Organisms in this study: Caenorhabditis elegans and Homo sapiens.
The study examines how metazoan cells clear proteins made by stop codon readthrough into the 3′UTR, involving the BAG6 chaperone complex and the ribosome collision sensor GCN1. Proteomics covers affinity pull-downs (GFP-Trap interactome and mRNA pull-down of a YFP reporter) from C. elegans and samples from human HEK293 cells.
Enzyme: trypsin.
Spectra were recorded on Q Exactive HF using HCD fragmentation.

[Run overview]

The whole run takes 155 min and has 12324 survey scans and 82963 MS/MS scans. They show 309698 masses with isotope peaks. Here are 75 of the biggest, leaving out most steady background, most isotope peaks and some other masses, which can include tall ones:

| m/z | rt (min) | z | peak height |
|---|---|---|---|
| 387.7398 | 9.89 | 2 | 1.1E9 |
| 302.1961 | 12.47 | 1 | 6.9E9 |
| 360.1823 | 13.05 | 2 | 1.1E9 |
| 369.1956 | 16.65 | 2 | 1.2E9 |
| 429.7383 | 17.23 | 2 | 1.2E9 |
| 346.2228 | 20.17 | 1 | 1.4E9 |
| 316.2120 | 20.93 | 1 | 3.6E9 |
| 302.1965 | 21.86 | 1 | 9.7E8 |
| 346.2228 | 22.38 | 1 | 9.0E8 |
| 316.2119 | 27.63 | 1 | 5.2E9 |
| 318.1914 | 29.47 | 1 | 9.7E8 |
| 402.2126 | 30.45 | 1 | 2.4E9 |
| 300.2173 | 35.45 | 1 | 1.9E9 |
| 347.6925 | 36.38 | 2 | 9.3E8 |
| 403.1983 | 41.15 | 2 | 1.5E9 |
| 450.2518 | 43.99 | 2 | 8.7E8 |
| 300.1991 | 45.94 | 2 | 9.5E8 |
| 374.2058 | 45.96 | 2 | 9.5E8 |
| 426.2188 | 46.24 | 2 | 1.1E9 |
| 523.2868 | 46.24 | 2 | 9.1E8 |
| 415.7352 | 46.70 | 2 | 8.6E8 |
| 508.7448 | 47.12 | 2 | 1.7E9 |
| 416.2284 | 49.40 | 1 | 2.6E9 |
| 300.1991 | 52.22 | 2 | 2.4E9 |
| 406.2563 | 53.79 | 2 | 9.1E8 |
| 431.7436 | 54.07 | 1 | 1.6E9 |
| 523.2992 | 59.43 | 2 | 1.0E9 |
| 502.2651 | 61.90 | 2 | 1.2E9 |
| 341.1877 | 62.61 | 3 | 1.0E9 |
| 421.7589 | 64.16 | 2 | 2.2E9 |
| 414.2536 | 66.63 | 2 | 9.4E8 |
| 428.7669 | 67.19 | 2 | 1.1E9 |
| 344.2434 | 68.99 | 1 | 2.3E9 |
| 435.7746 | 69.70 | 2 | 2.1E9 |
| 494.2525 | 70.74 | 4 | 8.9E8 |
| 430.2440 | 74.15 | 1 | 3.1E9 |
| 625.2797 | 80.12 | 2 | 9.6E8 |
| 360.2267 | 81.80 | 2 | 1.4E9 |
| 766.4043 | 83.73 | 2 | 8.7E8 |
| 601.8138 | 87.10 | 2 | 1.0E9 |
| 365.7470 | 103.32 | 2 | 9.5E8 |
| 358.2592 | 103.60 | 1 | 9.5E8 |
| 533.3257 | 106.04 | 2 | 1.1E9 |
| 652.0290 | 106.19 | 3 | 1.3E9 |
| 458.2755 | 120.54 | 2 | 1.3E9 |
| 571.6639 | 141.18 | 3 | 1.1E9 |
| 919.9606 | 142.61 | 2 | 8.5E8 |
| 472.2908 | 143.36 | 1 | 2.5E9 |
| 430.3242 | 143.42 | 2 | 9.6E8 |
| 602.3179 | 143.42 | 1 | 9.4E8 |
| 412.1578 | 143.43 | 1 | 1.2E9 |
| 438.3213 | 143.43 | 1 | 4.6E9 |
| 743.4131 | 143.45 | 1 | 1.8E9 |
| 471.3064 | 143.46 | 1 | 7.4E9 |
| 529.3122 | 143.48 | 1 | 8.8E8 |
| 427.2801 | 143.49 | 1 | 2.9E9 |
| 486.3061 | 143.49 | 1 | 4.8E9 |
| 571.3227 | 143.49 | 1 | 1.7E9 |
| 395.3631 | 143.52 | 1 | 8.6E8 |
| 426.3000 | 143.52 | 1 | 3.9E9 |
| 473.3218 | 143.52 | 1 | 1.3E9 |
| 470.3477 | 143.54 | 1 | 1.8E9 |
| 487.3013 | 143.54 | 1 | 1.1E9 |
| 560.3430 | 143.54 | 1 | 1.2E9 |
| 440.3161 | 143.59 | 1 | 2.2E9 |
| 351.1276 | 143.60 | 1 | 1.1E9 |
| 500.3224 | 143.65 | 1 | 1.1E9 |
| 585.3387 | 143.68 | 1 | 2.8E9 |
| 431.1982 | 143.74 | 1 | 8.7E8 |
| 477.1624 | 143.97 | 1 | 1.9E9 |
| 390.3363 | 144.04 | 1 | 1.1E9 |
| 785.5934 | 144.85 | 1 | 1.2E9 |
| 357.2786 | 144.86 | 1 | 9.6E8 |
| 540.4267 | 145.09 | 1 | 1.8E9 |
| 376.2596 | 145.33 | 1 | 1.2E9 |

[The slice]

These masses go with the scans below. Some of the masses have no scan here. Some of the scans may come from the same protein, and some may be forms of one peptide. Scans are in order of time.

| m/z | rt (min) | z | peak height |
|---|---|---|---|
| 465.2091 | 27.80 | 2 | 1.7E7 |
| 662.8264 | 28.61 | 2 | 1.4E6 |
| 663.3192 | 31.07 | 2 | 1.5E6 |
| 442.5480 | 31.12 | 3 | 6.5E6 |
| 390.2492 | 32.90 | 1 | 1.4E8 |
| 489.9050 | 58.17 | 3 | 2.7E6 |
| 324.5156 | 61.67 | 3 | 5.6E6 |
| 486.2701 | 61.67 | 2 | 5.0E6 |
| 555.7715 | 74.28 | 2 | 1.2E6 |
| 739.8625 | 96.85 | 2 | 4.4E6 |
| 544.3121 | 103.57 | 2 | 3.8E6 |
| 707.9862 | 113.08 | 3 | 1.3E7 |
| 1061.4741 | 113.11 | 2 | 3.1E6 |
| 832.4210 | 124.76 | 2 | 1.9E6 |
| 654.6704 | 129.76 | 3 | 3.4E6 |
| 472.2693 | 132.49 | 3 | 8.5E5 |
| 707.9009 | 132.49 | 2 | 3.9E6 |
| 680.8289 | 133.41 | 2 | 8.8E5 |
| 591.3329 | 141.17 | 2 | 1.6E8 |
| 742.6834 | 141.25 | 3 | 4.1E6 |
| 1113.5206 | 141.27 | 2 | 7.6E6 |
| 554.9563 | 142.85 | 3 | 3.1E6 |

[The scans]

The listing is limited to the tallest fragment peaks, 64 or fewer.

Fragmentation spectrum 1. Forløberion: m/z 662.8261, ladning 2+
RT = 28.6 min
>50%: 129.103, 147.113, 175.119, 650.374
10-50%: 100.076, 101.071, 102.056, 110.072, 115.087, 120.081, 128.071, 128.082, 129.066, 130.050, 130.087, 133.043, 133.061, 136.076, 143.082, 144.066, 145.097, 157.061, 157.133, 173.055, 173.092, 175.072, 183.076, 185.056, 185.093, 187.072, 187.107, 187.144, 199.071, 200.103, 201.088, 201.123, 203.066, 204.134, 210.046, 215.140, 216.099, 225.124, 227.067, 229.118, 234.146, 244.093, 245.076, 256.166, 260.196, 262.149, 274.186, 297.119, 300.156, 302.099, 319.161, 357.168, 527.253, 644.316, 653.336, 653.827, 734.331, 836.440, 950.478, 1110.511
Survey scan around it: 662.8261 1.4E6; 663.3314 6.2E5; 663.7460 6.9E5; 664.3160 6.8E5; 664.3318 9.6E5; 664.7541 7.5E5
Possible sequences:
  LTC[+57.0215]NGEPAAHVR (very strong)
Protein: Transthyretin-like family protein (ttr-59, H2KYJ2)
Peak assignments:
175.119,y1
274.186,y2
650.374,y6
836.440,y8
950.478,y9
1110.511,y10
215.140,b2
187.144,a2
653.827,p-H2O^2
102.056,imm. E
110.072,imm. H
133.043,imm. C(cam)

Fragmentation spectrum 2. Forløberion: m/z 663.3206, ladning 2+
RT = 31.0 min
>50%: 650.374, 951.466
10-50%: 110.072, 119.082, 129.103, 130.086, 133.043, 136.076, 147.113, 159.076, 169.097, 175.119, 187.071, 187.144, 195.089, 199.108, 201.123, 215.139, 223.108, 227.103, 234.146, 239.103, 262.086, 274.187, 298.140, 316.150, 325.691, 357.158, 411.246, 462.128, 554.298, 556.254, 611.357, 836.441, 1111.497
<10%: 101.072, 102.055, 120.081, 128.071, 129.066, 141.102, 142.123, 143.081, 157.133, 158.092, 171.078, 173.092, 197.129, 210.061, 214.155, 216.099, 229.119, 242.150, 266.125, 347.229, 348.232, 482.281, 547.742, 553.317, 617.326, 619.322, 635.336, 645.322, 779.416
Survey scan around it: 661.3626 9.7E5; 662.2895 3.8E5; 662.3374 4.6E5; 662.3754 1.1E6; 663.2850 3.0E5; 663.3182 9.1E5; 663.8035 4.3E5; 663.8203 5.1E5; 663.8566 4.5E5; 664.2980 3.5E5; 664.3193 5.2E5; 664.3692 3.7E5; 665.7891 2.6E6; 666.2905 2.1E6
Compared with scan 1, this peptide measures about 0.99 Da heavier. The peaks in common include that scan's b2, y1, y2, y6 and y8. Moved by the same mass: scan 1's y9 to 951.466, y10 to 1111.497.
Possible sequences:
  LTC[+57.0215]N[+0.9840]GEPAAHVR (very strong)
Protein: Transthyretin-like family protein (ttr-59, H2KYJ2)
Peak assignments:
175.119,y1
274.187,y2
411.246,y3
482.281,y4
553.317,y5
650.374,y6
325.691,y6^2
779.416,y7
836.441,y8
951.466,y9
1111.497,y10
556.254,y10^2
215.139,b2
158.092,y1-NH3
547.742,y10-NH3^2
197.129,b2-H2O
357.158,b3-H2O
187.144,a2
141.102,int PA-CO
143.081,int AA
159.076,int GE-CO
169.097,int PA
187.071,int GE
199.108,int EP-CO
227.103,int EP
262.086,int TC[+57.0215]
298.140,int EPA
462.128,int C[+57.0215]N[+0.9840]GE
102.055,imm. E
110.072,imm. H
133.043,imm. C(cam)

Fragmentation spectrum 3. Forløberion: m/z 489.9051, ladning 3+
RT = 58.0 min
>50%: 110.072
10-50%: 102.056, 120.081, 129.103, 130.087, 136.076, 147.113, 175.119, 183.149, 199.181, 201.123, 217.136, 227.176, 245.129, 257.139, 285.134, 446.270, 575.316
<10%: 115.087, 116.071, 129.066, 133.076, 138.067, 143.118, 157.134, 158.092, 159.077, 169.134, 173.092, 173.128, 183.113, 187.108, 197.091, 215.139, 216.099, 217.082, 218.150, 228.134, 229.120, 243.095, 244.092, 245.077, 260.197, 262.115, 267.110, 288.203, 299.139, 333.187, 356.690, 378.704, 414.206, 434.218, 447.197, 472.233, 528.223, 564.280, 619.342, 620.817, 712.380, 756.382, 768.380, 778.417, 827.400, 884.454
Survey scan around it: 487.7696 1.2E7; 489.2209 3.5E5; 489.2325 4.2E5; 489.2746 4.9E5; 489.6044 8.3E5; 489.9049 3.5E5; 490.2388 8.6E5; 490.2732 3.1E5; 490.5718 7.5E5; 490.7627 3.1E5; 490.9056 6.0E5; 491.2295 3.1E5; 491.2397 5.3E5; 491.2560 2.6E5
Possible sequences:
  HFNELDHELSAR (very strong)
Protein: Autophagy-related protein 9 (atg9, Q3T903)
Peak assignments:
175.119,y1
333.187,y3
446.270,y4
575.316,y5
712.380,y6
356.690,y6^2
827.400,y7
414.206,y7^2
285.134,b2
528.223,b4
447.197,b7^2
158.092,y1-NH3
257.139,a2
102.056,imm. E
110.072,imm. H
120.081,imm. F

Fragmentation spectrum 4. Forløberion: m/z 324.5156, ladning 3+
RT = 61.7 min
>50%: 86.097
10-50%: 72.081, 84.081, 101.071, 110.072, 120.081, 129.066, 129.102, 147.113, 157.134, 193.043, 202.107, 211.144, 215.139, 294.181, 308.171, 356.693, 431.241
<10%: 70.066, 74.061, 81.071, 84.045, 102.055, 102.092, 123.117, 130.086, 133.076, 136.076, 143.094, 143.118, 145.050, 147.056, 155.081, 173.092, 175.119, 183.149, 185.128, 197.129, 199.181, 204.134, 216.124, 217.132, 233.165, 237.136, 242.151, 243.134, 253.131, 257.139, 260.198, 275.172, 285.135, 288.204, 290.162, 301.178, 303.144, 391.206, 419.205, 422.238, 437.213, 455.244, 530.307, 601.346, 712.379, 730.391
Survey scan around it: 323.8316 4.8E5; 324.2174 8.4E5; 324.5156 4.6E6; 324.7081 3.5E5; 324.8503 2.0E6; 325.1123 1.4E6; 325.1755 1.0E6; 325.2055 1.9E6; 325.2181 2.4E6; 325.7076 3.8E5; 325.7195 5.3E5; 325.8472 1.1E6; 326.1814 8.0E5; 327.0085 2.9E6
Possible sequences:
  GALEAVHFK (very strong)
Protein: Trafficking protein particle complex subunit 3 homolog (trpp-3, P34605)
Peak assignments:
147.113,y1
74.061,y1^2
294.181,y2
431.241,y3
216.124,y3^2
530.307,y4
601.346,y5
301.178,y5^2
730.391,y6
422.238,y7^2
129.066,b2
242.151,b3
129.102,y1-H2O
130.086,y1-NH3
712.379,y6-H2O
356.693,y6-H2O^2
101.071,a2
157.134,int AL-CO
185.128,int AL
215.139,int LE-CO
237.136,int VH
243.134,int LE
257.139,int HF-CO
285.135,int HF
308.171,int AVH
437.213,int EAVH
455.244,int AVHF
72.081,imm. V
84.045,imm. E-H2O
84.081,imm. K-NH3
86.097,imm. L/I
102.055,imm. E
110.072,imm. H
120.081,imm. F

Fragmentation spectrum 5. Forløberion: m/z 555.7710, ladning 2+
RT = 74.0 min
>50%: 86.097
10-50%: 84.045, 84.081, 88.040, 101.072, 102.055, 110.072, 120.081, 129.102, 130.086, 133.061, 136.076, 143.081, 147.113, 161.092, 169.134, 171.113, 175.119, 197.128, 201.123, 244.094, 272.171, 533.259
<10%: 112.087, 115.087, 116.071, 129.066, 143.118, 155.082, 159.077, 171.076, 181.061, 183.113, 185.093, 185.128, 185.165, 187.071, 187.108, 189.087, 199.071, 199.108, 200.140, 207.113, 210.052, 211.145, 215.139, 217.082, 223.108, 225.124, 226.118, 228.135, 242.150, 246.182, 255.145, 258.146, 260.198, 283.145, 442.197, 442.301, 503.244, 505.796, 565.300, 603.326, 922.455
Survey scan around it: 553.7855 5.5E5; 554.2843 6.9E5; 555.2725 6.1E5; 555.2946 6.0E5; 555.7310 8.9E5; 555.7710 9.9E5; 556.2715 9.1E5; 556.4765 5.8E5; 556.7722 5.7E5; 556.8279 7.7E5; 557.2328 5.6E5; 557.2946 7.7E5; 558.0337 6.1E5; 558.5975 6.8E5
Possible sequences:
  STDELTSMVK (strong)
Protein: 2-hydroxyacyl-CoA lyase 2 (T26C12.1, O61856)
Peak assignments:
147.113,y1
246.182,y2
565.300,y5
922.455,y8
189.087,b2
129.102,y1-H2O
130.086,y1-NH3
171.076,b2-H2O
161.092,a2
84.045,imm. E-H2O
84.081,imm. K-NH3
86.097,imm. L/I
88.040,imm. D
102.055,imm. E

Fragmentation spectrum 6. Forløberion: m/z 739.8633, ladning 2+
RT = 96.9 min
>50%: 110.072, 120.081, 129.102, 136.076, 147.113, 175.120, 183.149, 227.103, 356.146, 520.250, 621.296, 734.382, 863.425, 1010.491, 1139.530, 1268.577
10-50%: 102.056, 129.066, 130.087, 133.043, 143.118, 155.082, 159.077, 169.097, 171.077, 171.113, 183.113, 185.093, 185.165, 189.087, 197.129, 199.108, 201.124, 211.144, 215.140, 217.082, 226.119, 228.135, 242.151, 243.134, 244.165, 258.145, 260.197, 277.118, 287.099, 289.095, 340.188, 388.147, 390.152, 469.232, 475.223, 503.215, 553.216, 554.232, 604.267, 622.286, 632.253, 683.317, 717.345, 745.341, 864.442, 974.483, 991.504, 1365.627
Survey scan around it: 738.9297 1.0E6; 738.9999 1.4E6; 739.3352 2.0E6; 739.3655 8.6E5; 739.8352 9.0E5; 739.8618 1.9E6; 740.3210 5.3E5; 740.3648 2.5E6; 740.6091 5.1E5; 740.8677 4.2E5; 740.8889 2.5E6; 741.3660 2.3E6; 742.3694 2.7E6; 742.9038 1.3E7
Possible sequences:
  LPEEFELTGSSNR (very strong)
Protein: Cnd1 domain-containing protein (evl-14, G5EC05)
Peak assignments:
175.120,y1
520.250,y5
621.296,y6
734.382,y7
863.425,y8
1010.491,y9
1139.530,y10
1268.577,y11
1365.627,y12
683.317,y12^2
211.144,b2
340.188,b3
469.232,b4
745.341,b6
503.215,y5-NH3
604.267,y6-NH3
717.345,y7-NH3
183.149,a2
356.146,int PEE
632.253,int PEEFE
102.056,imm. E
120.081,imm. F

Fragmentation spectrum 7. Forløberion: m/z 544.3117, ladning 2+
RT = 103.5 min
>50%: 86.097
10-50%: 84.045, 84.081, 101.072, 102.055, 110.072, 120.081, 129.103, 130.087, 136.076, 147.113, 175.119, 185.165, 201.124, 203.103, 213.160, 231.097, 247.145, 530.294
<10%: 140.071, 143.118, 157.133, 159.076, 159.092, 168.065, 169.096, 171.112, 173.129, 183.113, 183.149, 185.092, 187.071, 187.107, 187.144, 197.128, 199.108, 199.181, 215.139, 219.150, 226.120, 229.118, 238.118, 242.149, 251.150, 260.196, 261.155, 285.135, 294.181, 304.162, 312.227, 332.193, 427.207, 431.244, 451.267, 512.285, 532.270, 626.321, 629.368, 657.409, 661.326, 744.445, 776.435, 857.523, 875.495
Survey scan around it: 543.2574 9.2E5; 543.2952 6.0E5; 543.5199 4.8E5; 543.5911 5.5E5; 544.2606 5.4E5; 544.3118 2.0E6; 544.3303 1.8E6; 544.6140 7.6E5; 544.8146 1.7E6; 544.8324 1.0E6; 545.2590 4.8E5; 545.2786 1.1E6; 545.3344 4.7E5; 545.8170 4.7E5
Possible sequences:
  TELSILHFK (very strong)
Protein: Autophagy-related protein 9 (atg9, Q3T903)
Peak assignments:
147.113,y1
294.181,y2
431.244,y3
657.409,y5
744.445,y6
857.523,y7
231.097,b2
129.103,y1-H2O
130.087,y1-NH3
776.435,b7-H2O
203.103,a2
451.267,int SILH
84.045,imm. E-H2O
84.081,imm. K-NH3
86.097,imm. L/I
102.055,imm. E
110.072,imm. H
120.081,imm. F
Likely interfering peptide: VLVFVPTANK, 2+, precursor 544.33. Ions: b2 213.160, y2 261.155, b3 312.227, y3 332.193, y5 530.294, y8 875.495

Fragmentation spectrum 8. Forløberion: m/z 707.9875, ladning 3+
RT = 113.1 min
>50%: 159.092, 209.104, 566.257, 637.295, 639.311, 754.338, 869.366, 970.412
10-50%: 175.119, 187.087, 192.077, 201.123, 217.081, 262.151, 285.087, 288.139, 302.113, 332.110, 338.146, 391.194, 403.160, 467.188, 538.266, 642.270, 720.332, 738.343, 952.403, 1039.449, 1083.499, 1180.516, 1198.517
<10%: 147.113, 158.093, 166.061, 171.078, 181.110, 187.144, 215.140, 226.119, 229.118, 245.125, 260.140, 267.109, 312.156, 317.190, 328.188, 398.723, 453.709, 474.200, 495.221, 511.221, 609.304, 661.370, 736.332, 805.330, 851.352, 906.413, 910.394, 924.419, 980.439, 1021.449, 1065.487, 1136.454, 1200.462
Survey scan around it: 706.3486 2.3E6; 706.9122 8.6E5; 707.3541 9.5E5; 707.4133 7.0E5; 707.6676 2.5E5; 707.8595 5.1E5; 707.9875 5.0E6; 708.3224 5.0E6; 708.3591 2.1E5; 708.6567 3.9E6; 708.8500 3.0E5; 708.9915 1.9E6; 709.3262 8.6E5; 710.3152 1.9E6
Possible sequences:
  AHEEVATWDLTDDTFESR (very strong)
Protein: Thioredoxin domain-containing protein (CELE_D2092.4, P91194)
Peak assignments:
175.119,y1
262.151,y2
391.194,y3
538.266,y4
639.311,y5
754.338,y6
869.366,y7
970.412,y8
1083.499,y9
1198.517,y10
209.104,b2
338.146,b3
467.188,b4
566.257,b5
637.295,b6
738.343,b7
924.419,b8
1039.449,b9
158.093,y1-NH3
245.125,y2-NH3
736.332,y6-H2O
851.352,y7-H2O
952.403,y8-H2O
1065.487,y9-H2O
1180.516,y10-H2O
720.332,b7-H2O
906.413,b8-H2O
453.709,b8-H2O^2
511.221,b9-H2O^2
181.110,a2
609.304,a6
187.144,int LT-CO
201.123,int EV-CO
215.140,int LT
217.081,int TD
229.118,int EV
267.109,int HE
302.113,int WD
332.110,int TDD
403.160,int TWD
474.200,int ATWD
495.221,int HEEV
159.092,imm. W

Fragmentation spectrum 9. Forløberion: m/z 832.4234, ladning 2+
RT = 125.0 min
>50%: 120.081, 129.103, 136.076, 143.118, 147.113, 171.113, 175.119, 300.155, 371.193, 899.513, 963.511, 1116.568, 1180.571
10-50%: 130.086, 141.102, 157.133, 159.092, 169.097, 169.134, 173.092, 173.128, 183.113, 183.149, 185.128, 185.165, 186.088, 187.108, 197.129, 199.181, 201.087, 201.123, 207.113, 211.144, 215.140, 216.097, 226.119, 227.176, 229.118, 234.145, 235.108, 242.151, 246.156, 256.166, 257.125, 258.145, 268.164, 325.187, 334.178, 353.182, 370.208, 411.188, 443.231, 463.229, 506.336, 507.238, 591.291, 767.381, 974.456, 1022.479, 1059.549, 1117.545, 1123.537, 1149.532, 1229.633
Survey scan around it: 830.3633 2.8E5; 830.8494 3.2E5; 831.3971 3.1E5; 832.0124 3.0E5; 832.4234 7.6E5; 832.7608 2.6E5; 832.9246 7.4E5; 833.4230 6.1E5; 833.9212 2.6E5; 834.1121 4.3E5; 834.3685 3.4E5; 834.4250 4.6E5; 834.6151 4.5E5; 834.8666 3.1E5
Possible sequences:
  AVEALGC[+57.0215]PVFLGGM[+15.9949]AR (very strong)
Protein: 2-hydroxyacyl-CoA lyase 2 (T26C12.1, O61856)
Peak assignments:
175.119,y1
246.156,y2
507.238,y5
767.381,y7
963.511,y9
1123.537,y10
1180.571,y11
171.113,b2
300.155,b3
371.193,b4
899.513,y9-CH4SO
1116.568,y11-CH4SO
353.182,b4-H2O
143.118,a2
242.151,int ALG
120.081,imm. F

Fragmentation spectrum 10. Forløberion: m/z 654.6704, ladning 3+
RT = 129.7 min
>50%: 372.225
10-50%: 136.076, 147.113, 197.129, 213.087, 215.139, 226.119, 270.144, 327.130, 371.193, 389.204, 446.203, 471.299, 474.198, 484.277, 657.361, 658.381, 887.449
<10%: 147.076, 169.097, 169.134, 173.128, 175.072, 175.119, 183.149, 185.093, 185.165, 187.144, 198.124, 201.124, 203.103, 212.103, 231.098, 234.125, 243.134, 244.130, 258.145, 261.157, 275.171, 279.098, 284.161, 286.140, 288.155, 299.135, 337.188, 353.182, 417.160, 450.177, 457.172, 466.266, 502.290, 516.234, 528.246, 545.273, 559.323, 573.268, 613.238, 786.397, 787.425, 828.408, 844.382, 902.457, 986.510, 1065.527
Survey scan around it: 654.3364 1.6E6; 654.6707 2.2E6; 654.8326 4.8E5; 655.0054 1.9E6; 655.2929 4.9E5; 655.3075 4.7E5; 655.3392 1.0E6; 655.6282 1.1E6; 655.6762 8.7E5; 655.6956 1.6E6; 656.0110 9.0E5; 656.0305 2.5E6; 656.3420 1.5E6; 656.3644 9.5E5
Possible sequences:
  SSLTIPDNFVTEGEVPQK selected as M+1 (very strong)
Protein: Transthyretin-like family protein (ttr-59, H2KYJ2)
Peak assignments:
147.113,y1
275.171,y2
372.225,y3
471.299,y4
657.361,y6
786.397,y7
887.449,y8
986.510,y9
175.072,b2
288.155,b3
389.204,b4
502.290,b5
828.408,b8
258.145,y2-NH3
270.144,b3-H2O
371.193,b4-H2O
484.277,b5-H2O
147.076,a2
169.134,int VP-CO
173.128,int SL-CO
185.093,int PD-CO
187.144,int LT-CO
197.129,int VP
198.124,int PQ-CO
201.124,int SL
203.103,int TE-CO
213.087,int PD
215.139,int LT
226.119,int PQ
231.098,int TE
286.140,int GEV
327.130,int PDN
417.160,int TEGE
474.198,int PDNF
573.268,int PDNFV

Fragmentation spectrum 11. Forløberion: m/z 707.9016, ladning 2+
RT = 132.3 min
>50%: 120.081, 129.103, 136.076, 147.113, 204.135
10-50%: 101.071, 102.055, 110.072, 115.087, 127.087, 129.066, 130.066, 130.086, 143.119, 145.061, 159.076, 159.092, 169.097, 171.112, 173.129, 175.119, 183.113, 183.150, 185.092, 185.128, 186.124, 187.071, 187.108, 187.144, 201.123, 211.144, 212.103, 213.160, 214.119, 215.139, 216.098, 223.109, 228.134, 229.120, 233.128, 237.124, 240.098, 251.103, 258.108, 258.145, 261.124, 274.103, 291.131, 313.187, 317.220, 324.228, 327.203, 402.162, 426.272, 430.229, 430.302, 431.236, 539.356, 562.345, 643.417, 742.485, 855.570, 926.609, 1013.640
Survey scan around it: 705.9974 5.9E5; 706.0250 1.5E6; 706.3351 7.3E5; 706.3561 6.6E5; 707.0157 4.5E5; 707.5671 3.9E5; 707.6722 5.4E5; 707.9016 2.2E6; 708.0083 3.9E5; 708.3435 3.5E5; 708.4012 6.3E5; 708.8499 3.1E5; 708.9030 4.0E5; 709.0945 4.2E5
Possible sequences:
  SGEQSALVNVLIGK (very strong)
Protein: 2-hydroxyacyl-CoA lyase 2 (T26C12.1, O61856)
Peak assignments:
147.113,y1
204.135,y2
317.220,y3
430.302,y4
643.417,y6
742.485,y7
855.570,y8
926.609,y9
1013.640,y10
145.061,b2
274.103,b3
402.162,b4
129.103,y1-H2O
130.086,y1-NH3
186.124,y2-H2O
187.108,y2-NH3
562.345,y11-H2O^2
313.187,int VNV
327.203,int LVN
426.272,int LVNV
101.071,imm. Q
102.055,imm. E

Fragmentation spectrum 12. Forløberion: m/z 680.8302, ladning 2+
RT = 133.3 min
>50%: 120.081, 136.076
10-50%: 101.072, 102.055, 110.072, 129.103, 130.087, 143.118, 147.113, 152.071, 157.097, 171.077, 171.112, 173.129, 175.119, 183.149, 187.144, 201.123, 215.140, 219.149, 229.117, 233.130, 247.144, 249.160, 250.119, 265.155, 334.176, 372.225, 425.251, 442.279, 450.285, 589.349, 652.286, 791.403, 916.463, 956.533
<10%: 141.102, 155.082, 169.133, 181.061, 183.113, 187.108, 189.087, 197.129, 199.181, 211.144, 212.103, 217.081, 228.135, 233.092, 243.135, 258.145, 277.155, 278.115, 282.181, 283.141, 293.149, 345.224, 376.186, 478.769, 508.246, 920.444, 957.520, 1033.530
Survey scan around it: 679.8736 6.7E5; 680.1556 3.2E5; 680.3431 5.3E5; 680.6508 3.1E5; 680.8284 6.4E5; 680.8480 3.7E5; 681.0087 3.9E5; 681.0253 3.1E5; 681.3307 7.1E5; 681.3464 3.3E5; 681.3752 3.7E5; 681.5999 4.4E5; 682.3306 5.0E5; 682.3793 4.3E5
Possible sequences:
  NYFSLVETMEK (moderate)
Protein: Cnd1 domain-containing protein (evl-14, G5EC05), if the peptide is right
Peak assignments:
147.113,y1
508.246,y4
278.115,b2
129.103,y1-H2O
130.087,y1-NH3
258.145,y2-H2O
250.119,a2
102.055,imm. E
120.081,imm. F
136.076,imm. Y

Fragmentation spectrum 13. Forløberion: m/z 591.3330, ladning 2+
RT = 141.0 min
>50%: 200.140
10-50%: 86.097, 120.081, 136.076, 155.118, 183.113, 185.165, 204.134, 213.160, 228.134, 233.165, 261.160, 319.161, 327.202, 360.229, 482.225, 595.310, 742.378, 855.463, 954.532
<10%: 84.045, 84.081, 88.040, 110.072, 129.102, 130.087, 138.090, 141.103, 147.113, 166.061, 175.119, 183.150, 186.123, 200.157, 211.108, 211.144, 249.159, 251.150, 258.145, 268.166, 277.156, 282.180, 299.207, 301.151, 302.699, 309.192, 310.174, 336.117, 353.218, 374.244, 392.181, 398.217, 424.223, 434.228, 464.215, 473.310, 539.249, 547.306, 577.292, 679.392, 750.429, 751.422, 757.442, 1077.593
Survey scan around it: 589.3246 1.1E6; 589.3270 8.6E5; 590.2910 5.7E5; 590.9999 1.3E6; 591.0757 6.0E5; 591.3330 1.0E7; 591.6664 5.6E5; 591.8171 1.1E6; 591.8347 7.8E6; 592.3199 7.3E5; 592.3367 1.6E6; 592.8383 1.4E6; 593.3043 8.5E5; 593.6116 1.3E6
Possible sequences:
  NLVIFLYDGK (very strong)
Protein: Thioredoxin domain-containing protein (CELE_D2092.4, P91194)
Peak assignments:
147.113,y1
204.134,y2
319.161,y3
482.225,y4
595.310,y5
742.378,y6
855.463,y7
954.532,y8
228.134,b2
327.202,b3
129.102,y1-H2O
130.087,y1-NH3
186.123,y2-H2O
301.151,y3-H2O
464.215,y4-H2O
211.108,b2-NH3
309.192,b3-H2O
310.174,b3-NH3
200.140,a2
299.207,a3
185.165,int LV-CO
213.160,int LV
233.165,int IF-CO
249.159,int LY-CO
261.160,int IF
277.156,int LY
336.117,int YDG
360.229,int VIF
374.244,int IFL
392.181,int LYD
424.223,int FLY
473.310,int LVIF
539.249,int FLYD
84.081,imm. K-NH3
86.097,imm. L/I
88.040,imm. D
120.081,imm. F
136.076,imm. Y
Likely interfering peptide: IHFPLAAYTPLISAEK, 3+, precursor 591.00. Ions: b2 251.150, b3 398.217, y4 434.228, y5 547.306, b6 679.392, b7 750.429, y7 757.442

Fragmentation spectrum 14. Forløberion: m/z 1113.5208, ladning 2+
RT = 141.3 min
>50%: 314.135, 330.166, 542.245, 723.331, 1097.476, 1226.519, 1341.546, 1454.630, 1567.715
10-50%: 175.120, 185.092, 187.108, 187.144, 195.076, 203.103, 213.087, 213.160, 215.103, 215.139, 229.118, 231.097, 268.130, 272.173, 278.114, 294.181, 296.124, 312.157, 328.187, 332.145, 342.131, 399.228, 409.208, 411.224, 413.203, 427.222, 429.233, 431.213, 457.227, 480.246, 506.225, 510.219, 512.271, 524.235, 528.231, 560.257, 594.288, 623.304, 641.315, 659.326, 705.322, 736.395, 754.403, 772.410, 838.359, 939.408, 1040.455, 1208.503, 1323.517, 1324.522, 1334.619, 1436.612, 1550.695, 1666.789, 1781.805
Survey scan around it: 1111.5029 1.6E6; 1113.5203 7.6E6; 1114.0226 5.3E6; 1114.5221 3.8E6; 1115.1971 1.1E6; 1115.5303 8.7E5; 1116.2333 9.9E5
Possible sequences:
  ETTLDVLLDEGTTDENGEFK (very strong)
Protein: Transthyretin-like family protein (ttr-59, H2KYJ2)
Peak assignments:
294.181,y2
480.246,y4
594.288,y5
723.331,y6
838.359,y7
939.408,y8
1040.455,y9
1097.476,y10
1226.519,y11
1341.546,y12
1454.630,y13
1567.715,y14
1666.789,y15
1781.805,y16
231.097,b2
332.145,b3
560.257,b5
659.326,b6
772.410,b7
705.322,y6-H2O
1208.503,y11-H2O
1324.522,y12-NH3
1436.612,y13-H2O
1550.695,y14-NH3
213.087,b2-H2O
314.135,b3-H2O
427.222,b4-H2O
542.245,b5-H2O
641.315,b6-H2O
754.403,b7-H2O
203.103,a2
187.108,int DV-CO
187.144,int TL-CO
213.160,int VL
215.103,int DV
215.139,int TL
229.118,int LD
312.157,int TLD-H2O
328.187,int LDV
330.166,int TLD
429.233,int TLDV
431.213,int TTLD

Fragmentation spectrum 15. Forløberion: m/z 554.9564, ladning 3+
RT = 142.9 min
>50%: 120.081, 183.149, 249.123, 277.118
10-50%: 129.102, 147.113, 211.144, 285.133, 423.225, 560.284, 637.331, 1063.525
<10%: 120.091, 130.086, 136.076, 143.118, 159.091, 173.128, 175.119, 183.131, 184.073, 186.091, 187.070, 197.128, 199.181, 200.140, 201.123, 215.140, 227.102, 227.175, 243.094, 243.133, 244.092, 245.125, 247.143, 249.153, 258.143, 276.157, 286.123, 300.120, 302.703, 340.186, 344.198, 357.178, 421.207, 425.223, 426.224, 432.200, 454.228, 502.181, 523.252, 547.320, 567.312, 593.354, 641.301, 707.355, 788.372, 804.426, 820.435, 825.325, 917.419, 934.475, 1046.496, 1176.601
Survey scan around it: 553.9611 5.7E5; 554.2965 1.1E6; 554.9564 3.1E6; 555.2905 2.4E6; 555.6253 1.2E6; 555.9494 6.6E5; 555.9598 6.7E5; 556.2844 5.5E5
Possible sequences:
  FEIPIENLFHFEK (very strong)
Protein: DUF38 domain-containing protein (CELE_F10A3.17, A7LPJ5)
Peak assignments:
147.113,y1
276.157,y2
423.225,y3
560.284,y4
707.355,y5
820.435,y6
934.475,y7
1063.525,y8
1176.601,y9
637.331,y10^2
425.223,y10^3
277.118,b2
129.102,y1-H2O
130.086,y1-NH3
258.143,y2-H2O
1046.496,y8-NH3
523.252,y8-H2O^2
249.123,a2
183.149,int IP-CO
211.144,int IP
215.140,int EI-CO
243.133,int EI
244.092,int EN
285.133,int FH
340.186,int EIP
357.178,int IEN
454.228,int PIEN
567.312,int PIENL
120.081,imm. F

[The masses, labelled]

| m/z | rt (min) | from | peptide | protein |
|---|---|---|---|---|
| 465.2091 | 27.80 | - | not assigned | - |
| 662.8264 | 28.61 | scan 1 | LTC[+57.0215]NGEPAAHVR | ttr-59 |
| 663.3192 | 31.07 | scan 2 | LTC[+57.0215]N[+0.9840]GEPAAHVR | ttr-59 |
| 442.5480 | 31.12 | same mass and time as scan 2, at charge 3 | LTC[+57.0215]N[+0.9840]GEPAAHVR | ttr-59 |
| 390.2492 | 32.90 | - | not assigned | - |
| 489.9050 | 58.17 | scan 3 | HFNELDHELSAR | atg9 |
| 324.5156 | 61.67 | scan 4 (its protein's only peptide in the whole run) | GALEAVHFK | trpp-3 (rests on one peptide) |
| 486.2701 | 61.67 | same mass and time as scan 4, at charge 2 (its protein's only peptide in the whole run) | GALEAVHFK | trpp-3 (rests on one peptide) |
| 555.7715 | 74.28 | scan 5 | STDELTSMVK | T26C12.1 |
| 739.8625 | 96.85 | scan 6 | LPEEFELTGSSNR | evl-14 |
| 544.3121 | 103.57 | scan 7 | TELSILHFK | atg9 |
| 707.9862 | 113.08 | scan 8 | AHEEVATWDLTDDTFESR | Thioredoxin domain-containing protein (P91194) |
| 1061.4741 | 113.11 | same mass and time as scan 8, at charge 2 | AHEEVATWDLTDDTFESR | Thioredoxin domain-containing protein (P91194) |
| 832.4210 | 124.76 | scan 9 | AVEALGC[+57.0215]PVFLGGM[+15.9949]AR | T26C12.1 |
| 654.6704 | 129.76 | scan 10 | SSLTIPDNFVTEGEVPQK selected as M+1 | ttr-59 |
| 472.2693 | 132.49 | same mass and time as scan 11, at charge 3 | SGEQSALVNVLIGK | T26C12.1 |
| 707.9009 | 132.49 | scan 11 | SGEQSALVNVLIGK | T26C12.1 |
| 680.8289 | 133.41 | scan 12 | NYFSLVETMEK (uncertain) | evl-14, if the peptide is right |
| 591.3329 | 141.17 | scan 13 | NLVIFLYDGK | Thioredoxin domain-containing protein (P91194) |
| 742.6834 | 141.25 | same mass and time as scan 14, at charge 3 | ETTLDVLLDEGTTDENGEFK | ttr-59 |
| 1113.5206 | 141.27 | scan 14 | ETTLDVLLDEGTTDENGEFK | ttr-59 |
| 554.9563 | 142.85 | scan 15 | FEIPIENLFHFEK | DUF38 domain-containing protein (A7LPJ5) |

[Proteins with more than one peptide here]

- Scans 1, 2, 10 and 14: 3 peptides of Transthyretin-like family protein (ttr-59, H2KYJ2). These scans cover residues 37-48, 55-74 and 105-122 of its 144 residues.
- Scans 3 and 7: 2 peptides of Autophagy-related protein 9 (atg9, Q3T903). These scans cover residues 431-442 and 657-665 of its 947 residues.
- Scans 5, 9 and 11: 3 peptides of 2-hydroxyacyl-CoA lyase 2 (T26C12.1, O61856). These scans cover residues 24-33, 311-326 and 617-630 of its 640 residues.
- Scans 8 and 13: 2 peptides of Thioredoxin domain-containing protein (CELE_D2092.4, P91194). These scans cover residues 95-104 and 179-196 of its 363 residues.